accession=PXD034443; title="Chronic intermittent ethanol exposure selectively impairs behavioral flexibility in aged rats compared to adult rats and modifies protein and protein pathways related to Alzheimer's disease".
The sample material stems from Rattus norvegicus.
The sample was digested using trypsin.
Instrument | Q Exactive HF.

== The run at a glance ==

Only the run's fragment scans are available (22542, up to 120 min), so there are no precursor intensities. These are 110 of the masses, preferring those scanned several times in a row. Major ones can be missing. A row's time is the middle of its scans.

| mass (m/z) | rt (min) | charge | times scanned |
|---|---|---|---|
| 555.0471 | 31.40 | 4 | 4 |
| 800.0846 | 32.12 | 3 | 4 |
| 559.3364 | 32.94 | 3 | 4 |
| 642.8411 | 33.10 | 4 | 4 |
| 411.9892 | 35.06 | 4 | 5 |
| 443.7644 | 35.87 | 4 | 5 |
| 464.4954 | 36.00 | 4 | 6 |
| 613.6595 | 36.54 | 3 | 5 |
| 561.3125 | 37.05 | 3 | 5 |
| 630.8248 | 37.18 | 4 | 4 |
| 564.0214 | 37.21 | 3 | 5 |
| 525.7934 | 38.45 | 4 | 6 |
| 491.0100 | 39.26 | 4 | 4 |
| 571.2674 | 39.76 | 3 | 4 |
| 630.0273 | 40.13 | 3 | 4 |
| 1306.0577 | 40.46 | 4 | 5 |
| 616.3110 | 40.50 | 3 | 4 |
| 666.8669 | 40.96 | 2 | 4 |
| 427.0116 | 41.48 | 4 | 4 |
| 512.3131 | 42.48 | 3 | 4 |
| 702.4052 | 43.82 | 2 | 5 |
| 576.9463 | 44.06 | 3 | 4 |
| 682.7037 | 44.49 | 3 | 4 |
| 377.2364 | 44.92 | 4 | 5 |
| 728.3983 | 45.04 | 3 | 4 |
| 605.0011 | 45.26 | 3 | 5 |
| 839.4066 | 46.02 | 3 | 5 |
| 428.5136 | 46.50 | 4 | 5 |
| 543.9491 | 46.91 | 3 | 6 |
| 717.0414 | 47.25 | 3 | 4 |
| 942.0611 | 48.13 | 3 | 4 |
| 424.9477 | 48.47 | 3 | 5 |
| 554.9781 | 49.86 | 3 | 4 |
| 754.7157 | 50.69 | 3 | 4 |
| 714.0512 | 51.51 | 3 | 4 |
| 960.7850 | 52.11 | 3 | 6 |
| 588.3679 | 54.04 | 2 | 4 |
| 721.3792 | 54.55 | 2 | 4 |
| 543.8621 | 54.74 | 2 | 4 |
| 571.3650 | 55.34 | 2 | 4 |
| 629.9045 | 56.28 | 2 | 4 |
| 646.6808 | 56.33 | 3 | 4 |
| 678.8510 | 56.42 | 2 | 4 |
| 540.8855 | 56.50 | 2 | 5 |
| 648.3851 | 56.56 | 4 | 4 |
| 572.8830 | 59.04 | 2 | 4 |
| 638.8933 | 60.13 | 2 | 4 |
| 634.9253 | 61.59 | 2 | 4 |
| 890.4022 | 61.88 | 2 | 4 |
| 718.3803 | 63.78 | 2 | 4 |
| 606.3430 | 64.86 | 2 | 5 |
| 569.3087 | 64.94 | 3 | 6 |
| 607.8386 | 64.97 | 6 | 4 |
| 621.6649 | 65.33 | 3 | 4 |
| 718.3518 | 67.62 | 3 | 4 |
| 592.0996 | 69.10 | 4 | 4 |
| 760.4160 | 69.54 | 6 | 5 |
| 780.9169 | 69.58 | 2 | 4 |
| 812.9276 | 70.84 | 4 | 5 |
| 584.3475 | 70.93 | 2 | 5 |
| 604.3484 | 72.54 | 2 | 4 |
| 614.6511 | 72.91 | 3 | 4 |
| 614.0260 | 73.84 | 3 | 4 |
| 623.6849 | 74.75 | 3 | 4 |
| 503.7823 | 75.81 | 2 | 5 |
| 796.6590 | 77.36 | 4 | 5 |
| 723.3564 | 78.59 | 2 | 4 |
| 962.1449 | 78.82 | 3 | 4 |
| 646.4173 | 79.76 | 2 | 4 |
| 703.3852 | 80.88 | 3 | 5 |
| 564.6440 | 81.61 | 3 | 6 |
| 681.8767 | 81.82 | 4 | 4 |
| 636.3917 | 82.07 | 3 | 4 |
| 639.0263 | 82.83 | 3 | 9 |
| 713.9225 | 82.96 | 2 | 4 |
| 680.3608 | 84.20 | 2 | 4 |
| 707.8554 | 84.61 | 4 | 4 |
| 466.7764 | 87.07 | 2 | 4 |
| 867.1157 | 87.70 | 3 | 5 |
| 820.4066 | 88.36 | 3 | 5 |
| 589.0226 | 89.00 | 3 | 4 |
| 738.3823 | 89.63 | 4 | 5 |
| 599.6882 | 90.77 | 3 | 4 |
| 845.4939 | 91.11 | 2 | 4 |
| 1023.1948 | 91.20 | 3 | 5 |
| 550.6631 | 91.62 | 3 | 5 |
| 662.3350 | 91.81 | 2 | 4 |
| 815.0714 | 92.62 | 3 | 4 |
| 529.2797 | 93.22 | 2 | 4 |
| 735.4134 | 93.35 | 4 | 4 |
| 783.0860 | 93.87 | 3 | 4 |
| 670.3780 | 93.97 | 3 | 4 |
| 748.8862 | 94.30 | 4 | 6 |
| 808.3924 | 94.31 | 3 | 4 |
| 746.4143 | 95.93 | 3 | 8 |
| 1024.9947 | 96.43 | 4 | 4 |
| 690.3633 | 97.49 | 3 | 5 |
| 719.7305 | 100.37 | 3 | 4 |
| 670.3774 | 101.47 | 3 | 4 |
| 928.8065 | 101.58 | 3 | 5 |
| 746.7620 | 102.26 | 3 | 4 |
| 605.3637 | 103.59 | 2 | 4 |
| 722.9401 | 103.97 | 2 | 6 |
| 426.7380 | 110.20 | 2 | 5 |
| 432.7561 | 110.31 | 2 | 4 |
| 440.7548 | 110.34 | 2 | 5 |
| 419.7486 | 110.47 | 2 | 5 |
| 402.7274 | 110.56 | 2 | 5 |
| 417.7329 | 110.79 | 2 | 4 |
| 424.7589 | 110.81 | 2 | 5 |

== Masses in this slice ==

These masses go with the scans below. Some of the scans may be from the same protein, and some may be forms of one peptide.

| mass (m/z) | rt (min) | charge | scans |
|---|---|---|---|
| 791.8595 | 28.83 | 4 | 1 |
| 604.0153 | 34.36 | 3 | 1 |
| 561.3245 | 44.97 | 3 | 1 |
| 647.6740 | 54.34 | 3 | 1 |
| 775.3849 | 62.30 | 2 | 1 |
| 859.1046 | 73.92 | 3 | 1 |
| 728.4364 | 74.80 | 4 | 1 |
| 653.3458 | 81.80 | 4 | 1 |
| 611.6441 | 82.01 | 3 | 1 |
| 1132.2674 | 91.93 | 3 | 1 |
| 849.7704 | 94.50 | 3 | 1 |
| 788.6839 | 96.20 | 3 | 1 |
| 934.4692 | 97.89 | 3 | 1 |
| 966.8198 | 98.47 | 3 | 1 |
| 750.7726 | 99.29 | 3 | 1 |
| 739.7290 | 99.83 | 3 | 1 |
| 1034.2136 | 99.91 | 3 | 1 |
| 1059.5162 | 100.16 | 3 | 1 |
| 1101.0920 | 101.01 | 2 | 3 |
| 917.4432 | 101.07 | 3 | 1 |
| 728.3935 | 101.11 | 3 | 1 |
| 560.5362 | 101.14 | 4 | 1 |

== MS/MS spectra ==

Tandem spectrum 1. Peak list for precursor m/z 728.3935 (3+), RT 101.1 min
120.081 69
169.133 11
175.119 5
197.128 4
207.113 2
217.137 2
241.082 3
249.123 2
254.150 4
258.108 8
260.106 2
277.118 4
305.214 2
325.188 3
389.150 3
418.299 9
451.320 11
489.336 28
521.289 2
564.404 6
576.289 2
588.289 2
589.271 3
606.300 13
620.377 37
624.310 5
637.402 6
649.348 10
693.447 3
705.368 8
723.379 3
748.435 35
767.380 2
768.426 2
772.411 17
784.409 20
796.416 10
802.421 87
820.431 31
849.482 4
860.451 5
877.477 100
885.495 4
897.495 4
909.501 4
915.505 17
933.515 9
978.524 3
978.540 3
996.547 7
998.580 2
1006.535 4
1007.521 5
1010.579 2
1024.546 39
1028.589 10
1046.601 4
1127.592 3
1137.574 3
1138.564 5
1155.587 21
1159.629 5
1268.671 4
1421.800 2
Marked peaks: nothing assigned
Likeliest peptide: no reliable match

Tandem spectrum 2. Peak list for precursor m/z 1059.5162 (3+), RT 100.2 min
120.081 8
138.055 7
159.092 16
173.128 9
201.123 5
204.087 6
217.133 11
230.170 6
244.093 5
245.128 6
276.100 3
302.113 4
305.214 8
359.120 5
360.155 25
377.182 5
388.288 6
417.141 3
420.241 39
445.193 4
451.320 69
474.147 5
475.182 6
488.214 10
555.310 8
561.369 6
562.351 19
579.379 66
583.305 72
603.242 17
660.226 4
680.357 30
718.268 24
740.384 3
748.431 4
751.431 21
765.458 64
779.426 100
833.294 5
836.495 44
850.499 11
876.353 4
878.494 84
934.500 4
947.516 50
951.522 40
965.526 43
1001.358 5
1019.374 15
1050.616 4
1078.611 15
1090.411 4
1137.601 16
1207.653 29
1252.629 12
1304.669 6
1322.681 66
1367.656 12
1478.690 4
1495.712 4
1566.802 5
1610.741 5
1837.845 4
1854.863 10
Marked peaks: y1 (451.320), y2 (579.379), y3 (765.458), y4 (836.495), y5 (951.522), y6 (1137.601), y7 (1252.629), y8 (1367.656), y9 (1495.712), y10 (1610.741), y12 (1854.863), b1 (420.241), b2 (583.305), b3 (680.357), b4 (779.426), b5 (878.494), b6 (965.526), b7 (1078.611), b8 (1207.653), b9 (1322.681), b11 (1566.802), y2-H2O (561.369), y2-NH3 (562.351), y3-NH3 (748.431), y5-NH3 (934.500), y9-NH3 (1478.690), y12-NH3 (1837.845), b6-H2O (947.516), b9-H2O (1304.669), a2 (555.310), a4 (751.431), a5 (850.499), a7 (1050.616), internal SI-CO (173.128), internal SI (201.123), internal PF-CO (217.133), internal DQ (244.093), internal PF (245.128), internal DW (302.113), internal DQD (359.120), internal DPF (360.155), internal DDW (417.141), internal SIED (445.193), internal DQDD (474.147), internal DPFD (475.182), internal PFDQ (488.214), internal PFDQD (603.242), internal PFDQDD (718.268), immonium F (120.081), immonium W (159.092), intact tag (305.214)
Likeliest peptide: [TMTpro]-DYPVVSIEDPFDQDDWDAWQK[TMTpro]
Conf.: 99%
Source protein: Alpha-enolase (Eno1, P04764)

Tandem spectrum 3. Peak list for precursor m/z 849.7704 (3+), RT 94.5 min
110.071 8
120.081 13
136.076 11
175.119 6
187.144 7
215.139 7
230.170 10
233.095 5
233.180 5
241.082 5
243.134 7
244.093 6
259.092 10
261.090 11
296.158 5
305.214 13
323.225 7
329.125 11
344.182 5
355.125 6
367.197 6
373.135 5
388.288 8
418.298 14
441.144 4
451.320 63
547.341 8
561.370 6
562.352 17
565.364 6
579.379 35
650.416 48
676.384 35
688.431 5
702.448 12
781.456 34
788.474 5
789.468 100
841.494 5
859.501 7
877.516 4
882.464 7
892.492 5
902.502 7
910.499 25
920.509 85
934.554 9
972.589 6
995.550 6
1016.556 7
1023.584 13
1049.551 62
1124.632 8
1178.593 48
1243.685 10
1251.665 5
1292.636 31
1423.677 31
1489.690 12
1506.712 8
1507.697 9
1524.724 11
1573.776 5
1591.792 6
Marked peaks: y1 (451.320), y2 (579.379), y3 (650.416), y4 (781.456), y5 (910.499), y6 (1023.584), y7 (1124.632), b1 (418.298), b2 (547.341), b3 (676.384), b4 (789.468), b5 (920.509), b6 (1049.551), b7 (1178.593), b8 (1292.636), b9 (1423.677), b10 (1524.724), y2-H2O (561.370), y2-NH3 (562.352), y5-H2O (892.492), b5-H2O (902.502), b10-H2O (1506.712), b10-NH3 (1507.697), internal TL-CO (187.144), internal TL (215.139), internal MT (233.095), internal EE-H2O (241.082), internal EL (243.134), internal EN (244.093), internal EE (259.092), internal ME (261.090), internal TLE (344.182), internal EEN-H2O (355.125), internal EEN (373.135), intact tag (305.214)
Likeliest peptide: [TMTpro]-IEELMEENMTLEMAQK[TMTpro]
Conf.: 99%
Source protein: Coiled coil domain containing 88A (Ccdc88a, A0ABK0LW68)

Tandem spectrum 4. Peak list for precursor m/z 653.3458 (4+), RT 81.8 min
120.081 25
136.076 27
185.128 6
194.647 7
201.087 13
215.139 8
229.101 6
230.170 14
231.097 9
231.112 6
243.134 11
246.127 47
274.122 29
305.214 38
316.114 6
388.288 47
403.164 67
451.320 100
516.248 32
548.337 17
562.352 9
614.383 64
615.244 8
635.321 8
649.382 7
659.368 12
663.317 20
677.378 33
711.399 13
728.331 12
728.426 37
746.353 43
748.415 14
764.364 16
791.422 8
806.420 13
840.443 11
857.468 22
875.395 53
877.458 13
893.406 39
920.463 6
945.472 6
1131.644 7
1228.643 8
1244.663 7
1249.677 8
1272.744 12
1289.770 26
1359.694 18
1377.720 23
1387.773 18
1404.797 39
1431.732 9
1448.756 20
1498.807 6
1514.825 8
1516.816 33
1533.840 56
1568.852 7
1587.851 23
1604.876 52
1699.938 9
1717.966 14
Marked peaks: y1 (451.320), y2 (614.383), y3 (728.426), y4 (857.468), y5 (1289.770), y6 (1404.797), y7 (1533.840), y8 (1604.876), y9 (1717.966), b2 (274.122), b3 (403.164), b4 (516.248), b5 (663.317), b6 (764.364), b7 (893.406), b12^2+ (877.458), y3-NH3 (711.399), y4-NH3 (840.443), y5-NH3 (1272.744), y6-NH3 (1387.773), y7-NH3 (1516.816), y8-NH3 (1587.851), y9-H2O (1699.938), b6-H2O (746.353), b7-H2O (875.395), a2 (246.127), a5 (635.321), internal LA (185.128), internal AE (201.087), internal LE-CO (215.139), internal TE (231.097), internal LE (243.134), internal AED (316.114), internal DK[TMTpro] (548.337), internal K[TMTpro]E (562.352), internal EDK[TMTpro]-H2O (659.368), internal EDK[TMTpro] (677.378), internal AEDK[TMTpro] (748.415), internal DK[TMTpro]EN (791.422), internal EDK[TMTpro]E (806.420), immonium F (120.081), immonium Y (136.076), intact tag (305.214)
Likeliest peptide: C[Carbamidomethyl]LELFTELAEDK[TMTpro]ENYK[TMTpro]
Conf.: 99%
Source protein: Heat shock protein HSP 90-alpha (Hsp90aa1, P82995)

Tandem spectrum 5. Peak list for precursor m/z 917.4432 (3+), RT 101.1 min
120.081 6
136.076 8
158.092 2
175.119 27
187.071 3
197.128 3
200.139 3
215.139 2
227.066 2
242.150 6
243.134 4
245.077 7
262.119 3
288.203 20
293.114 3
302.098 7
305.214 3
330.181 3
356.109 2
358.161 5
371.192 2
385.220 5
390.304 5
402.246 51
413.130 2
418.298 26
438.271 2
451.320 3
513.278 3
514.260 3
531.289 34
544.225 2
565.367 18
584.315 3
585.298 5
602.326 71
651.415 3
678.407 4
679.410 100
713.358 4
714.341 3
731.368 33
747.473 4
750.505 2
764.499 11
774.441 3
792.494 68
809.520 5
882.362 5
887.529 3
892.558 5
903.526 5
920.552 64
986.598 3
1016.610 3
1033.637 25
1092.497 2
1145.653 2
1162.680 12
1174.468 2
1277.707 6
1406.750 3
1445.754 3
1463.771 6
Marked peaks: y1 (175.119), y2 (288.203), y3 (402.246), y4 (531.289), y5 (602.326), y6 (731.368), y7 (882.362), y9 (1174.468), b1 (418.298), b2 (565.367), b3 (679.410), b4 (792.494), b5 (920.552), b6 (1033.637), b7 (1162.680), b8 (1277.707), b9 (1406.750), b10 (1463.771), y1-NH3 (158.092), y3-NH3 (385.220), y4-H2O (513.278), y4-NH3 (514.260), y5-H2O (584.315), y5-NH3 (585.298), y6-H2O (713.358), y6-NH3 (714.341), b5-NH3 (903.526), b6-NH3 (1016.610), b7-NH3 (1145.653), b10-H2O (1445.754), a1 (390.304), a3 (651.415), a4 (764.499), a5 (892.558), internal EG (187.071), internal LE-CO (215.139), internal ED-H2O (227.066), internal IQ (242.150), internal LE (243.134), internal ED (245.077), internal FN (262.119), internal YE (293.114), internal DEG (302.098), internal LED (358.161), internal QLE (371.192), immonium F (120.081), immonium Y (136.076), intact tag (305.214)
Likeliest peptide: [TMTpro]-IFNIQLEDEGLYEC[Trioxidation]EAENIR
Conf.: 90%
Source protein: Contactin-1 (Cntn1, Q63198)

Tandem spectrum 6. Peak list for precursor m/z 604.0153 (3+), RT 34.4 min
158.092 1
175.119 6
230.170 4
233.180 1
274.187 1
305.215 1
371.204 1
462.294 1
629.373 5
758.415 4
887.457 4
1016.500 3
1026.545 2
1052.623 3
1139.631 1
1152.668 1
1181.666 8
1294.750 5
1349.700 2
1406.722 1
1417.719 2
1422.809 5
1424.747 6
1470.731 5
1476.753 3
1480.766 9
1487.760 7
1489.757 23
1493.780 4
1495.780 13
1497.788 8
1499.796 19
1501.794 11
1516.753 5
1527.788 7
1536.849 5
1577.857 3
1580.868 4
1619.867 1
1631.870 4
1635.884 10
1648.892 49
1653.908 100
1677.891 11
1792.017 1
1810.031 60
Marked peaks: y1 (175.119), y2 (274.187), y5 (629.373), y6 (758.415), y7 (887.457), y8 (1016.500), b3^2+ (462.294), b4 (1052.623), b5 (1181.666), b6 (1294.750), b7 (1422.809), b8 (1536.849), y1-NH3 (158.092), y3-NH3 (371.204), precursor (1810.031), intact tag (305.215)
Likeliest peptide: [TMTpro]-GK[TMTpro]EEELQNVR
Conf.: 90%
Source protein: GRIP1-associated protein 1 (Gripap1, Q9JHZ4)

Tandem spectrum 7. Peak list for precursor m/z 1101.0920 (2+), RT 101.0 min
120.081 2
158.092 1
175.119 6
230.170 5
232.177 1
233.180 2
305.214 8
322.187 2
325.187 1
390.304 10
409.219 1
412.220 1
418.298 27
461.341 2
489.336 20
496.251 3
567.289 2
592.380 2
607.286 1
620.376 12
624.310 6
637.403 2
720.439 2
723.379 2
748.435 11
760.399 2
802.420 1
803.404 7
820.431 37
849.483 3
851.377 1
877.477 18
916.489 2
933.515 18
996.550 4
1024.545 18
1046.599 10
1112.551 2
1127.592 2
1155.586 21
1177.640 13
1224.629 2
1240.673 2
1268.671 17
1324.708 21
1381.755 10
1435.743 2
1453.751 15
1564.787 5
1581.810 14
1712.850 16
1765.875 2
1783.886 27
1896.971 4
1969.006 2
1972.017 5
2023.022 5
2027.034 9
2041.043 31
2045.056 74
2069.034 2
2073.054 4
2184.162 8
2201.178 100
Marked peaks: y1 (175.119), y2 (322.187), y3 (409.219), y4 (496.251), y5 (567.289), y6 (624.310), y7 (723.379), y8 (820.431), y9 (933.515), y10 (1046.599), y11 (1177.640), y12 (1324.708), y13 (1453.751), y14 (1581.810), y15 (1712.850), y16 (1783.886), b1 (418.298), b2 (489.336), b3 (620.376), b4 (748.435), b5 (877.477), b6 (1024.545), b7 (1155.586), b8 (1268.671), b9 (1381.755), y1-NH3 (158.092), y6-NH3 (607.286), y8-H2O (802.420), y8-NH3 (803.404), y9-NH3 (916.489), y13-H2O (1435.743), y14-NH3 (1564.787), y16-H2O (1765.875), a1 (390.304), a2 (461.341), a3 (592.380), a4 (720.439), a5 (849.483), a6 (996.550), a7 (1127.592), a8 (1240.673), precursor (2201.178), internal PVGA (325.187), internal PVGAS (412.220), immonium F (120.081), intact tag (305.214)
Likeliest peptide: [TMTpro]-LAMQEFMILPVGASSFR
Conf.: 99%
Source protein: Alpha-enolase (Eno1, P04764)

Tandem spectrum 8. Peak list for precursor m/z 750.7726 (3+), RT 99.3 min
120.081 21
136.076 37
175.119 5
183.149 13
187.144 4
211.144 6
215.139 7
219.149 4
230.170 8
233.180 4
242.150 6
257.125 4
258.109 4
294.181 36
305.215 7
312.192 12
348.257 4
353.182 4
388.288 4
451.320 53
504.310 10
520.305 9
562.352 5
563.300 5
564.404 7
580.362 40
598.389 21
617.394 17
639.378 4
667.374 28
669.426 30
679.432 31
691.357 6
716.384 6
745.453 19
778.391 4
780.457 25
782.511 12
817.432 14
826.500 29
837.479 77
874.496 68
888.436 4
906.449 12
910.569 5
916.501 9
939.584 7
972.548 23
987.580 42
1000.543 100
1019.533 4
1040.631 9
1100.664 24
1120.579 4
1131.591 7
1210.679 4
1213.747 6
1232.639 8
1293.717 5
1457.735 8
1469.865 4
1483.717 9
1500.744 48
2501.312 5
Marked peaks: y1 (451.320), y2 (580.362), y3 (679.432), y4 (826.500), y5 (939.584), y6 (1040.631), b2 (520.305), b3 (667.374), b4 (780.457), b5 (837.479), b6 (1000.543), b8 (1210.679), y2-H2O (562.352), b9-H2O (1293.717), a3 (639.378), a6 (972.548), internal PI-CO (183.149), internal IT-CO (187.144), internal PI (211.144), internal IT (215.139), internal PIT-H2O (294.181), internal PIT (312.192), immonium F (120.081), immonium Y (136.076), intact tag (305.215)
Likeliest peptide: [TMTpro]-SQFIGYPITLFVEK[TMTpro]
Conf.: 99%
Source protein: Heat shock protein HSP 90-alpha (Hsp90aa1, P82995)

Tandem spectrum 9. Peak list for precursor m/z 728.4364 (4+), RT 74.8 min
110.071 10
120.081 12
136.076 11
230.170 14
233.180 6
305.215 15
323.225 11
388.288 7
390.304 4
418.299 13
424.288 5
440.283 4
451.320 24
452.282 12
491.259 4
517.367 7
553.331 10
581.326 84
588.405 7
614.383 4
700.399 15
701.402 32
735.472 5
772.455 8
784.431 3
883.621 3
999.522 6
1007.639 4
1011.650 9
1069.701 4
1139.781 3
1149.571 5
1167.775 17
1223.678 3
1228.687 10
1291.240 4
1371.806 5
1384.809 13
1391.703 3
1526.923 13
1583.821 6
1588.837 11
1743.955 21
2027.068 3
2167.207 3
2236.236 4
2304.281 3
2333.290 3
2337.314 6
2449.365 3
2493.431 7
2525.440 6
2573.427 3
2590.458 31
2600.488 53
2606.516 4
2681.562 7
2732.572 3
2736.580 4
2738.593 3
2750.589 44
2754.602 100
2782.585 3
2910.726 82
Marked peaks: y1 (451.320), y2 (883.621), y3 (1069.701), y6 (1384.809), y9 (1743.955), y13 (2493.431), b1 (418.299), b2 (517.367), b3 (588.405), b4 (735.472), b5 (1167.775), b8 (1526.923), a1 (390.304), a5 (1139.781), precursor (2910.726), immonium F (120.081), intact tag (305.215)
Likeliest peptide: [TMTpro]-IVAFK[TMTpro]PFDGEEWK[TMTpro]K[TMTpro]
Conf.: 99%
Source protein: Contactin-1 (Cntn1, Q63198)

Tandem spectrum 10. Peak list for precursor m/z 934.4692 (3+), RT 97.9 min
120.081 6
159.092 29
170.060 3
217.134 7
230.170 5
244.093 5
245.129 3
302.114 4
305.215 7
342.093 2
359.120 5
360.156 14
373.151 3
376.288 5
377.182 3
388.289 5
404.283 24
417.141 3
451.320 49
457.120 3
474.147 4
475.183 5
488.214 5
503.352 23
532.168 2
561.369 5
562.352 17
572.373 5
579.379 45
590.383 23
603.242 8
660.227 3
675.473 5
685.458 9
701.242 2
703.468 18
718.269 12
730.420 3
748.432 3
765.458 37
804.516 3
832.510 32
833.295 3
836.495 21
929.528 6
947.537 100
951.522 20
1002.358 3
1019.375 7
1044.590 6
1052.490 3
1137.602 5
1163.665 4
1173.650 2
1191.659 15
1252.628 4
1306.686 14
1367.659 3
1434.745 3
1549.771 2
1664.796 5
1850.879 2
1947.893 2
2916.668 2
Relative to scan 2, this peptide measures about 375.14 Da lighter. The peaks in common include that scan's y1, y2, y3, y4, y5, y6, y7 and y8. Shifted by that mass: that scan's b4 to 404.283 (b1 here), b5 to 503.352 (b2 here), b6 to 590.383 (b3 here), b7 to 703.468 (b4 here), b8 to 832.510 (b5 here).
Marked peaks: y1 (451.320), y2 (579.379), y3 (765.458), y4 (836.495), y5 (951.522), y6 (1137.602), y7 (1252.628), y8 (1367.659), b1 (404.283), b2 (503.352), b3 (590.383), b4 (703.468), b5 (832.510), b6 (947.537), b7 (1044.590), b8 (1191.659), b9 (1306.686), b10 (1434.745), b11 (1549.771), b12 (1664.796), b13 (1850.879), y2-H2O (561.369), y2-NH3 (562.352), y3-NH3 (748.432), b3-H2O (572.373), b4-H2O (685.458), b6-H2O (929.528), b8-H2O (1173.650), b14-H2O (1947.893), a1 (376.288), a4 (675.473), a5 (804.516), a8 (1163.665), internal PF-CO (217.134), internal DQ (244.093), internal PF (245.129), internal DW (302.114), internal DQD (359.120), internal DPF (360.156), internal WDA (373.151), internal DDW (417.141), internal DQDD (474.147), internal DPFD (475.183), internal PFDQ (488.214), internal DDWD (532.168), internal PFDQD (603.242), internal PFDQDD (718.269), immonium F (120.081), immonium W (159.092), intact tag (305.215)
Likeliest peptide: [TMTpro]-VVSIEDPFDQDDWDAWQK[TMTpro]
Conf.: 99%
Source protein: Alpha-enolase (Eno1, P04764)

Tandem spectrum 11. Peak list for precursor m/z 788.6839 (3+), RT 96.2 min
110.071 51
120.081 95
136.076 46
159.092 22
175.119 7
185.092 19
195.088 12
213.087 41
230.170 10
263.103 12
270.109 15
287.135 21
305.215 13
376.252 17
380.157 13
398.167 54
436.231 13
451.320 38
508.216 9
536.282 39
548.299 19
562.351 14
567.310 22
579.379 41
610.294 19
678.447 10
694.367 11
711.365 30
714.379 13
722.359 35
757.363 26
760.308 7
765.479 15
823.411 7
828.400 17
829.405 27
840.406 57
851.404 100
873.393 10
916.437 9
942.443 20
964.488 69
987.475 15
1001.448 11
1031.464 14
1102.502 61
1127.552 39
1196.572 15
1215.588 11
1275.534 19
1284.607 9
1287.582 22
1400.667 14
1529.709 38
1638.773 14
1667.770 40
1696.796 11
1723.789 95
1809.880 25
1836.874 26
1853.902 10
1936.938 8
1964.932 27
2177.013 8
Marked peaks: y1 (175.119), y5 (610.294), y6 (757.363), y7 (828.400), y8 (942.443), b2 (567.310), b3 (714.379), b4 (829.405), b5 (916.437), b6 (1031.464), b8 (1275.534), immonium F (120.081), intact tag (305.215)
Likeliest peptide: [TMTpro]-FDFDSDEDFNAFFNSSR
Conf.: 99%
Source protein: Exportin-5 (Xpo5, A0A8I6AKL8)

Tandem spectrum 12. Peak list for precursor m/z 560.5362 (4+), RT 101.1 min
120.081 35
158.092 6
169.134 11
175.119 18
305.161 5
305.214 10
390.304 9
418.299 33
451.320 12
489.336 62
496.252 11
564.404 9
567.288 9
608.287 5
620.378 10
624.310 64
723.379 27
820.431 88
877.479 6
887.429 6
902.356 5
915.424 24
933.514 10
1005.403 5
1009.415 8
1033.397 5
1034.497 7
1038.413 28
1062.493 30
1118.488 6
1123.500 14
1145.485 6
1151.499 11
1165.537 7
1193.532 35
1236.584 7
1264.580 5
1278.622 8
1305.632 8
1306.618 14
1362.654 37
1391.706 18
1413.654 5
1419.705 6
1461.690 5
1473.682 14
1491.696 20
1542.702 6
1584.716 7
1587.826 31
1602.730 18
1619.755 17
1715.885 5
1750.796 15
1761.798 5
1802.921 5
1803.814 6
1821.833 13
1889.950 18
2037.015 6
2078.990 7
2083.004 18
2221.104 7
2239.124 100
Relative to scan 7, this peptide measures about 37.95 Da heavier. The peaks in common include that scan's b3, y1, y4, y5, y6, y7, y8 and y9. Shifted by that mass: scan 7's b5 to 915.424, b6 to 1062.493, b7 to 1193.532, b8 to 1306.618, b9 to 1419.705.
Marked peaks: y1 (175.119), y4 (496.252), y5 (567.288), y6 (624.310), y7 (723.379), y8 (820.431), y9 (933.514), y13 (1491.696), y14 (1619.755), y15 (1750.796), y16 (1821.833), b1 (418.299), b2 (489.336), b3 (620.378), b5 (915.424), b6 (1062.493), b7 (1193.532), b8 (1306.618), b9 (1419.705), y1-NH3 (158.092), y2-NH3 (305.161), y13-H2O (1473.682), y14-NH3 (1602.730), y16-H2O (1803.814), a1 (390.304), a5 (887.429), a6 (1034.497), a7 (1165.537), a8 (1278.622), a9 (1391.706), precursor (2239.124), immonium F (120.081), intact tag (305.214)
Likeliest peptide: [TMTpro]-LAMQEFMILPVGASSFR plus a calcium ion in place of two protons (+37.947 Da), site not determined
Conf.: 90%
Source protein: Alpha-enolase (Eno1, P04764)

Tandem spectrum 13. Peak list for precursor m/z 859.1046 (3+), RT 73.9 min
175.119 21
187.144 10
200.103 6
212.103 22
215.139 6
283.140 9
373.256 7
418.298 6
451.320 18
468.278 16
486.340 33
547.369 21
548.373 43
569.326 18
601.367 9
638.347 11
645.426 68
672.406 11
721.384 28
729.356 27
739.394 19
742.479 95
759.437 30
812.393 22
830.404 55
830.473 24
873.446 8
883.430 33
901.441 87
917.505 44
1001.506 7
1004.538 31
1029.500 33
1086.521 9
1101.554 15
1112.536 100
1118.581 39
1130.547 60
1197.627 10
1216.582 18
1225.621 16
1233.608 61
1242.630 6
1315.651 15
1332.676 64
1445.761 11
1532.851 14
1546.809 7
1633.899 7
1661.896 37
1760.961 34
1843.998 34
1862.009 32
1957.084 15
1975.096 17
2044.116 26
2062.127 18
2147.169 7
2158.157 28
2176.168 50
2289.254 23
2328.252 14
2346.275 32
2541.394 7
Marked peaks: y1 (175.119), y3 (373.256), y4 (486.340), y5 (601.367), y6 (672.406), y7 (759.437), y8 (830.473), y9 (917.505), y10 (1004.538), y11 (1118.581), y12 (1233.608), y13 (1332.676), y14 (1445.761), y15 (1546.809), b1 (468.278), b2 (569.326), b3 (729.356), b4 (830.404), b5 (901.441), b6 (1029.500), b7 (1130.547), y11-NH3 (1101.554), y12-NH3 (1216.582), y13-NH3 (1315.651), b4-H2O (812.393), b5-H2O (883.430), b7-H2O (1112.536), b8-H2O (1225.621), a5 (873.446), a6 (1001.506), internal TI-CO (187.144), internal AQ (200.103), internal TI (215.139)
Likeliest peptide: [TMTpro]-YTC[Carbamidomethyl]TAQTIVDNSSASADLVVR
Conf.: 99%
Source protein: Contactin-1 (Cntn1, Q63198)

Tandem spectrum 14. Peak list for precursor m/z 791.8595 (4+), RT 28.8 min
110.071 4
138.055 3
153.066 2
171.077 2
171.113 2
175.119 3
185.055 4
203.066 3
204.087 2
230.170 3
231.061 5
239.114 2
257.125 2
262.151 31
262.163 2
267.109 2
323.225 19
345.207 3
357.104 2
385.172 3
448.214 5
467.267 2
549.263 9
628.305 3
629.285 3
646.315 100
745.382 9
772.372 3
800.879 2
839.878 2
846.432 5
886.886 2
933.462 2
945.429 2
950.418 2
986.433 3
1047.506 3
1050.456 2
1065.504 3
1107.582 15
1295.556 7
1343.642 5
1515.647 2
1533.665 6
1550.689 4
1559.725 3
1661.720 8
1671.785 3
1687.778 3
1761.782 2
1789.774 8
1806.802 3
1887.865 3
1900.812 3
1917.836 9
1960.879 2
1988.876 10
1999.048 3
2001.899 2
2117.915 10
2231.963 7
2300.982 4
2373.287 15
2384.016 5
Marked peaks: y1 (175.119), y2 (262.151), y4 (448.214), y5 (549.263), y6 (646.315), y7 (745.382), y8 (846.432), y9 (933.462), y10 (1047.506), b10 (1295.556), b12 (1533.665), b13 (1661.720), b14 (1789.774), b15 (1917.836), b16 (1988.876), b17 (2117.915), b18 (2231.963), y6-H2O (628.305), y6-NH3 (629.285), b12-H2O (1515.647), b14-NH3^2+ (886.886), b15-NH3 (1900.812), b15-H2O^2+ (950.418), b16-NH3^2+ (986.433), b17-H2O^2+ (1050.456), b19-H2O (2300.982), a14 (1761.782), a16 (1960.879), internal DS-H2O (185.055), internal DS (203.066), internal TH (239.114), internal QQ (257.125), internal PTAD (385.172), immonium H (110.071)
Likeliest peptide: [TMTpro]-DDSGAEDSVDTHQQQAENSTVPTADSR
Conf.: 99%
Source protein: Ring finger and SPRY domain containing 1 (Rspry1, A0A0G2K1G4)

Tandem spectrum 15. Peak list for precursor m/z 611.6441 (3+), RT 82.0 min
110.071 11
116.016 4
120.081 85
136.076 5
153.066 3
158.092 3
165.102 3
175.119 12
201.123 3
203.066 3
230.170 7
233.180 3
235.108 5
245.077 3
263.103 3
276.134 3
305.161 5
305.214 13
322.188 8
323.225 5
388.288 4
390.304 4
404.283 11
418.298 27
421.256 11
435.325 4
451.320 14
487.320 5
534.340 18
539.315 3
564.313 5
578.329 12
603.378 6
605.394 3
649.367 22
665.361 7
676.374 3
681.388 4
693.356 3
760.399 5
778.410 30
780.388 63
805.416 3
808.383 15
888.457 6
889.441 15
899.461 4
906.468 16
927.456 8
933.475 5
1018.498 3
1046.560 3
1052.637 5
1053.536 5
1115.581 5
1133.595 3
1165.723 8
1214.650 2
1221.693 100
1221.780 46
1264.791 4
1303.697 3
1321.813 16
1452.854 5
Marked peaks: y1 (175.119), y2 (322.188), y3 (421.256), y4 (534.340), y5 (649.367), y6 (778.410), y7 (906.468), y8 (1053.536), b1 (418.298), b2 (578.329), b3 (665.361), b4 (780.388), b5 (927.456), y1-NH3 (158.092), y2-NH3 (305.161), y6-H2O (760.399), y7-H2O (888.457), y7-NH3 (889.441), a1 (390.304), a5 (899.461), internal SD (203.066), internal DF-CO (235.108), internal ED (245.077), internal DF (263.103), internal FQ (276.134), immonium F (120.081), intact tag (305.214)
Likeliest peptide: [TMTpro]-LC[Carbamidomethyl]SDFQEDIVFR
Conf.: 99%
Source protein: Mitofusin-1 (Mfn1, Q8R4Z9)

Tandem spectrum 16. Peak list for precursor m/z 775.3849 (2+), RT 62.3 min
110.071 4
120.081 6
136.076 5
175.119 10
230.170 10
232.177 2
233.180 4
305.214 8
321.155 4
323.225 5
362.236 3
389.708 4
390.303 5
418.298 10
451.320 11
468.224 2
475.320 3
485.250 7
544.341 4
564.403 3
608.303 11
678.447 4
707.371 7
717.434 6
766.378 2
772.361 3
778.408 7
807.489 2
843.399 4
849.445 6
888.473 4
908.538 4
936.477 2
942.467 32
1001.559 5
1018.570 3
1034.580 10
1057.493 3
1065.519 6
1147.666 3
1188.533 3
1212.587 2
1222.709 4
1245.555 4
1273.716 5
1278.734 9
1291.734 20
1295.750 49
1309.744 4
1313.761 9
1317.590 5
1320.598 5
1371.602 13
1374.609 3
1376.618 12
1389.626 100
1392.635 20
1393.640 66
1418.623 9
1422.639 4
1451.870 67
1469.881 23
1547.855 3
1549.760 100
Marked peaks: y1 (175.119), y3 (485.250), y6 (772.361), y7 (843.399), y8 (942.467), y9 (1057.493), y10 (1188.533), b1 (362.236), b3 (608.303), b4 (707.371), b5 (778.408), b6 (849.445), b7 (936.477), b8 (1065.519), b9 (1212.587), y2-NH3 (321.155), y3-NH3 (468.224), precursor-H2O^2+ (766.378), precursor (1549.760), immonium F (120.081), immonium Y (136.076), intact tag (305.214)
Likeliest peptide: [TMTpro]-GMDVAASEFYR
Conf.: 99%
Source protein: Alpha-enolase (Eno1, P04764) (or a close relative)

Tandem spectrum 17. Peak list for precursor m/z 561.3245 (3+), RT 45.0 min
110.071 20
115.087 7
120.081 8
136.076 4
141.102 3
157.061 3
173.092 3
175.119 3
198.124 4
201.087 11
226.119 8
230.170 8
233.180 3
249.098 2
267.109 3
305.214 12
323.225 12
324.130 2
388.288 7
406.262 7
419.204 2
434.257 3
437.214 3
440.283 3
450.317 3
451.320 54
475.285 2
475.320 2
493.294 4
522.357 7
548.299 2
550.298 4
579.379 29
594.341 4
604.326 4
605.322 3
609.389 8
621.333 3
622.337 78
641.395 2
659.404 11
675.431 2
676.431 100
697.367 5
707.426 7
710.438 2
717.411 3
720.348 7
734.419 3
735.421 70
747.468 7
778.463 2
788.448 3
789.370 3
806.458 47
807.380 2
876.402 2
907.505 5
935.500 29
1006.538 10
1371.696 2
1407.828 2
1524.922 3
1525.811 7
Marked peaks: y1 (451.320), y2 (579.379), y3 (676.431), y4 (747.468), b1 (406.262), b2 (493.294), b3 (622.337), b4 (735.421), b5 (806.458), b6 (935.500), b7 (1006.538), y3-NH3 (659.404), b2-H2O (475.285), b3-H2O (604.326), b4-H2O (717.411), b5-H2O (788.448), a3 (594.341), a4 (707.426), a5 (778.463), a6 (907.505), internal AE-CO (173.092), internal PQ-CO (198.124), internal AE (201.087), internal PQ (226.119), intact tag (305.214)
Likeliest peptide: [TMTpro]-TSELAEAPQK[TMTpro]
Conf.: 99%
Source protein: Coiled coil domain containing 88A (Ccdc88a, A0ABK0LW68)

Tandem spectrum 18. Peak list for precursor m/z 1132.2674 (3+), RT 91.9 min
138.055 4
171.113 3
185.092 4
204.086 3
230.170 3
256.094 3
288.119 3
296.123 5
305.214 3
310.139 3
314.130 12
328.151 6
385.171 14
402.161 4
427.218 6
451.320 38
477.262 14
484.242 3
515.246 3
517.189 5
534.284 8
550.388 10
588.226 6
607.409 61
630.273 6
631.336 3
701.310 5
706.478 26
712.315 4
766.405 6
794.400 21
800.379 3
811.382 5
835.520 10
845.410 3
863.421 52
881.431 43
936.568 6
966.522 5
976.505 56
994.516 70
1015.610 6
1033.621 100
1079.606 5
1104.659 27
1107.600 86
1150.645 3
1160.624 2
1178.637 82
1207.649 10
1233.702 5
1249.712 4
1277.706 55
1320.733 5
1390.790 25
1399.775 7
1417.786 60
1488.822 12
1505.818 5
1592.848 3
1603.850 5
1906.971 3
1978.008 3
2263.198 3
Marked peaks: y1 (451.320), y2 (550.388), y3 (607.409), y4 (706.478), y5 (835.520), y6 (936.568), y7 (1033.621), y8 (1104.659), y9 (1233.702), y10 (1320.733), y11 (1417.786), y12 (1488.822), y13 (1603.850), b2 (477.262), b3 (534.284), b4 (631.336), b5 (794.400), b6 (881.431), b7 (994.516), b8 (1107.600), b9 (1178.637), b10 (1277.706), b11 (1390.790), b12 (1505.818), b13 (1592.848), b16 (1906.971), b17 (1978.008), y7-H2O (1015.610), y11-H2O (1399.775), b6-H2O (863.421), b7-H2O (976.505), b9-H2O (1160.624), a5 (766.405), a7 (966.522), a8 (1079.606), a9 (1150.645), a10 (1249.712), internal AV (171.113), internal PS (185.092), internal SEA (288.119), internal PTE-H2O (310.139), internal PTE (328.151), internal APSE (385.171), internal N[Deamidated]SAQ (402.161), internal PTEV (427.218), internal PTEVG (484.242), intact tag (305.214)
Likeliest peptide: [TMTpro]-GDGPYSLIAVIN[Deamidated]SAQDAPSEAPTEVGVK[TMTpro]
Conf.: 99%
Source protein: Contactin-1 (Cntn1, Q63198)

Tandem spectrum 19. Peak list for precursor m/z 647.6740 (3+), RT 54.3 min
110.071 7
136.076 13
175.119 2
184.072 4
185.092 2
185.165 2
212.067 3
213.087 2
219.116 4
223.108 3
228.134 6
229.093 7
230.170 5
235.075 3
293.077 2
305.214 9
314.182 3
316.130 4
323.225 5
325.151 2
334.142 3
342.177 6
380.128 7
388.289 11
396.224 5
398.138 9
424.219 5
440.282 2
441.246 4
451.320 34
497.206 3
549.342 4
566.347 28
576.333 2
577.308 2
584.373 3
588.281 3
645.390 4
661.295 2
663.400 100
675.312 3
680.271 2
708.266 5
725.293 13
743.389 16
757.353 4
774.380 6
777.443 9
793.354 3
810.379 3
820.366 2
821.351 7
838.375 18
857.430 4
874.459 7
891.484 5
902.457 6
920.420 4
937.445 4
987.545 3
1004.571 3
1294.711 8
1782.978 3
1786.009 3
Marked peaks: y1 (451.320), y2 (566.347), y3 (663.400), y4 (777.443), y5 (891.484), y6 (1004.571), b3 (398.138), b4 (497.206), b7 (725.293), b8 (838.375), b9 (937.445), y3-H2O (645.390), y5-NH3 (874.459), y6-NH3 (987.545), b3-CH4SO (334.142), b3-H2O (380.128), b7-CH4SO (661.295), b7-NH3 (708.266), b8-CH4SO (774.380), b8-H2O (820.366), b8-NH3 (821.351), b9-NH3 (920.420), a2 (223.108), a8 (810.379), internal PD-CO (185.092), internal PD (213.087), internal NL (228.134), internal NN (229.093), internal SM[Oxidation] (235.075), internal INN (342.177), internal VINN (441.246), immonium Y (136.076), intact tag (305.214)
Likeliest peptide: YSM[Oxidation]VGGNLVINNPDK[TMTpro]
Conf.: 99%
Source protein: Contactin-1 (Cntn1, Q63198)

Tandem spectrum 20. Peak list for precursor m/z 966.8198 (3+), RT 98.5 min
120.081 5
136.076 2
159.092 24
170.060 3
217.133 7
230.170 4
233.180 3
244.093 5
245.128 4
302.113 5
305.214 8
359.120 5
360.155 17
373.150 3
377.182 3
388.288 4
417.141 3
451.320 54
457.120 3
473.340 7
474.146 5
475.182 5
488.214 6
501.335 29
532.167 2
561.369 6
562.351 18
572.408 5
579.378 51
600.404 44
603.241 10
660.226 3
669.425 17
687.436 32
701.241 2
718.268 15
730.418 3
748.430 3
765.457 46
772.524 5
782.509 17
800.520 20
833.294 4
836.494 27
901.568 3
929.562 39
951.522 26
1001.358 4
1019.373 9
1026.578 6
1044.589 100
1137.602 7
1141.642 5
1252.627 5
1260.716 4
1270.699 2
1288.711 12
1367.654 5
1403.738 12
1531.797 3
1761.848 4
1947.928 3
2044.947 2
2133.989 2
Compared with scan 10, this peptide measures about 97.05 Da heavier. Recurring here: scan 10's y1, y2, y3, y4, y5, y6, y7 and y8. Shifted by that mass: that scan's b1 to 501.335 (b2 here), b2 to 600.404 (b3 here), b3 to 687.436 (b4 here), b4 to 800.520 (b5 here), b5 to 929.562 (b6 here).
Marked peaks: y1 (451.320), y2 (579.378), y3 (765.457), y4 (836.494), y5 (951.522), y6 (1137.602), y7 (1252.627), y8 (1367.654), b2 (501.335), b3 (600.404), b4 (687.436), b5 (800.520), b6 (929.562), b7 (1044.589), b8 (1141.642), b9 (1288.711), b10 (1403.738), b11 (1531.797), b13 (1761.848), b14 (1947.928), b16 (2133.989), y2-H2O (561.369), y2-NH3 (562.351), y3-NH3 (748.430), b4-H2O (669.425), b5-H2O (782.509), b7-H2O (1026.578), b9-H2O (1270.699), b15-H2O (2044.947), a2 (473.340), a3 (572.408), a5 (772.524), a6 (901.568), a9 (1260.716), internal PF-CO (217.133), internal DQ (244.093), internal PF (245.128), internal DW (302.113), internal DQD (359.120), internal DPF (360.155), internal WDA (373.150), internal DDW (417.141), internal DQDD (474.146), internal DPFD (475.182), internal PFDQ (488.214), internal DDWD (532.167), internal PFDQD (603.241), internal PFDQDD (718.268), immonium F (120.081), immonium W (159.092), intact tag (305.214)
Likeliest peptide: [TMTpro]-PVVSIEDPFDQDDWDAWQK[TMTpro]
Conf.: 99%
Source protein: Alpha-enolase (Eno1, P04764)

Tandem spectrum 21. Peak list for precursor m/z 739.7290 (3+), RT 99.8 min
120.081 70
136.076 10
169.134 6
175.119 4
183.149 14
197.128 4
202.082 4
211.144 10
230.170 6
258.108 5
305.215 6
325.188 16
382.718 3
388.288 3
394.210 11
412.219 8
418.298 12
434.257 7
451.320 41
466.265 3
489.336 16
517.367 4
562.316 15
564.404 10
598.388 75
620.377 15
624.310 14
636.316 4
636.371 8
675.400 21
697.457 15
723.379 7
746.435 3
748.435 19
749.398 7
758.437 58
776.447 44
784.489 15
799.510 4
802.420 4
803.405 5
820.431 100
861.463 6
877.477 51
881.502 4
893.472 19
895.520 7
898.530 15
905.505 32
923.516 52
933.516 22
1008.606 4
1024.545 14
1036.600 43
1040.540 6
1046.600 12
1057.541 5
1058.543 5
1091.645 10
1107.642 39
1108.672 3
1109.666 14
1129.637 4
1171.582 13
Relative to scan 7, the neutral mass is about 16.00 Da heavier. The peaks in common include that scan's b5, b6, y1, y6, y7, y8, y9 and y10. Moved by the same mass: that scan's b7 to 1171.582.
Marked peaks: y1 (175.119), y6 (624.310), y7 (723.379), y8 (820.431), y9 (933.516), y10 (1046.600), b1 (418.298), b2 (489.336), b3 (620.377), b4 (748.435), b5 (877.477), b6 (1024.545), b7 (1171.582), y8-H2O (802.420), y8-NH3 (803.405), y11-CH4SO (1129.637), internal PVGA (325.188), internal PVGAS (412.219), immonium F (120.081), intact tag (305.215)
Likeliest peptide: [TMTpro]-LAMQEFM[Oxidation]ILPVGASSFR
Conf.: 99%
Source protein: Alpha-enolase (Eno1, P04764)

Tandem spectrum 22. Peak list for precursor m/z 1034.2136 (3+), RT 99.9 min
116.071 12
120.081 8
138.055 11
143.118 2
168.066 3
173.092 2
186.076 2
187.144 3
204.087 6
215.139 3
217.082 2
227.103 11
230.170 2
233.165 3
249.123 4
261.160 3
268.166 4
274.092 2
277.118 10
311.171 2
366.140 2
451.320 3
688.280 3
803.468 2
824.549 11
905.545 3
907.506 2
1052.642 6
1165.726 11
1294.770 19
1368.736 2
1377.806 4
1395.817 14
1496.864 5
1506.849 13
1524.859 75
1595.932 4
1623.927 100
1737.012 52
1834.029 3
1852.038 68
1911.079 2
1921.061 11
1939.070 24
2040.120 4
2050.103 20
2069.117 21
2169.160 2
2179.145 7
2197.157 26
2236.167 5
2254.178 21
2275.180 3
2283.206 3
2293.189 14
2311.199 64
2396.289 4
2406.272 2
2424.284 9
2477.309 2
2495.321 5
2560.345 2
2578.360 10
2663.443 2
Marked peaks: y1 (116.071), b2 (824.549), b4 (1052.642), b5 (1165.726), b6 (1294.770), b7 (1395.817), b8 (1524.859), b9 (1623.927), b10 (1737.012), b11 (1852.038), b12 (1939.070), b14 (2197.157), b15 (2254.178), b16 (2311.199), b17 (2424.284), b18 (2495.321), y2-H2O (227.103), b7-H2O (1377.806), b8-H2O (1506.849), b9-H2O^2+ (803.468), b11-H2O (1834.029), b12-H2O (1921.061), b13-H2O (2050.103), b14-H2O (2179.145), b15-H2O (2236.167), b16-H2O (2293.189), b17-H2O (2406.272), b18-H2O (2477.309), b19-H2O (2578.360), a8 (1496.864), a9 (1595.932), a12 (1911.079), a14 (2169.160), a16 (2283.206), a17 (2396.289), internal AT (173.092), internal TI-CO (187.144), internal TI (215.139), internal SE (217.082), internal IF-CO (233.165), internal FE-CO (249.123), internal IF (261.160), internal FE (277.118), immonium F (120.081)
Likeliest peptide: [TMTpro]-SK[TMTpro]PMLETEVLDSEEGGLATIFEP
Conf.: 99%
Source protein: Exportin-5 (Xpo5, A0A8I6AKL8)

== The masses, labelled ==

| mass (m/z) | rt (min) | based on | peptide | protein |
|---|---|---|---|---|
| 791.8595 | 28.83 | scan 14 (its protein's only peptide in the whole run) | [TMTpro]-DDSGAEDSVDTHQQQAENSTVPTADSR | Rspry1 (rests on one peptide) |
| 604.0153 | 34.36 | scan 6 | [TMTpro]-GK[TMTpro]EEELQNVR | Gripap1 |
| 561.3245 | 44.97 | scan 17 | [TMTpro]-TSELAEAPQK[TMTpro] | Ccdc88a |
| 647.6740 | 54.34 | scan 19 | YSM[Oxidation]VGGNLVINNPDK[TMTpro] | Cntn1 |
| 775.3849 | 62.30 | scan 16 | [TMTpro]-GMDVAASEFYR | Eno1 (or a close relative) |
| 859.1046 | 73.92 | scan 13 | [TMTpro]-YTC[Carbamidomethyl]TAQTIVDNSSASADLVVR | Cntn1 |
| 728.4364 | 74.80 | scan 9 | [TMTpro]-IVAFK[TMTpro]PFDGEEWK[TMTpro]K[TMTpro] | Cntn1 |
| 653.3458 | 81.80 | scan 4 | C[Carbamidomethyl]LELFTELAEDK[TMTpro]ENYK[TMTpro] | Hsp90aa1 |
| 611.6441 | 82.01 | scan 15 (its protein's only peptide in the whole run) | [TMTpro]-LC[Carbamidomethyl]SDFQEDIVFR | Mfn1 (rests on one peptide) |
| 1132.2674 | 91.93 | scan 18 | [TMTpro]-GDGPYSLIAVIN[Deamidated]SAQDAPSEAPTEVGVK[TMTpro] | Cntn1 |
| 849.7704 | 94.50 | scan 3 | [TMTpro]-IEELMEENMTLEMAQK[TMTpro] | Ccdc88a |
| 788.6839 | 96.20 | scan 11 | [TMTpro]-FDFDSDEDFNAFFNSSR | Xpo5 |
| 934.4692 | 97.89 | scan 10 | [TMTpro]-VVSIEDPFDQDDWDAWQK[TMTpro] | Eno1 |
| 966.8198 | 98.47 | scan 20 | [TMTpro]-PVVSIEDPFDQDDWDAWQK[TMTpro] | Eno1 |
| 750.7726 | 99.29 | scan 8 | [TMTpro]-SQFIGYPITLFVEK[TMTpro] | Hsp90aa1 |
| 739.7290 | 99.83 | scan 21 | [TMTpro]-LAMQEFM[Oxidation]ILPVGASSFR | Eno1 |
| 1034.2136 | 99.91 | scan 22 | [TMTpro]-SK[TMTpro]PMLETEVLDSEEGGLATIFEP | Xpo5 |
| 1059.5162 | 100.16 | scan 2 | [TMTpro]-DYPVVSIEDPFDQDDWDAWQK[TMTpro] | Eno1 |
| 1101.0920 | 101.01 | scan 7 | [TMTpro]-LAMQEFMILPVGASSFR | Eno1 |
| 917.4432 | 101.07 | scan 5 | [TMTpro]-IFNIQLEDEGLYEC[Trioxidation]EAENIR | Cntn1 |
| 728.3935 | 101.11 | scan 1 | unknown | - |
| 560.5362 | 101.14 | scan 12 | [TMTpro]-LAMQEFMILPVGASSFR with a calcium ion in place of two protons (+37.947 Da) (unlocalised) | Eno1 |

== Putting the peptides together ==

- Scans 2, 7, 10, 12, 16, 20 and 21: 5 peptides of Alpha-enolase (Eno1, P04764). These scans cover residues 163-179, 243-253 and 286-306 of its 434 residues. 1 of the peptides could also come from a close relative.
- Scans 3 and 17: 2 peptides of Coiled coil domain containing 88A (Ccdc88a, A0ABK0LW68). These scans cover residues 405-420 and 439-448 of its 2016 residues.
- Scans 4 and 8: 2 peptides of Heat shock protein HSP 90-alpha (Hsp90aa1, P82995). These scans cover residues 211-224 and 421-436 of its 733 residues.
- Scans 5, 9, 13, 18 and 19: 5 peptides of Contactin-1 (Cntn1, Q63198). These scans cover residues 91-105, 297-316, 583-603, 745-758 and 793-820 of its 1021 residues.
- Scans 11 and 22: 2 peptides of Exportin-5 (Xpo5, A0A8I6AKL8). These scans cover residues 441-457 and 1199-1221 of its 1221 residues.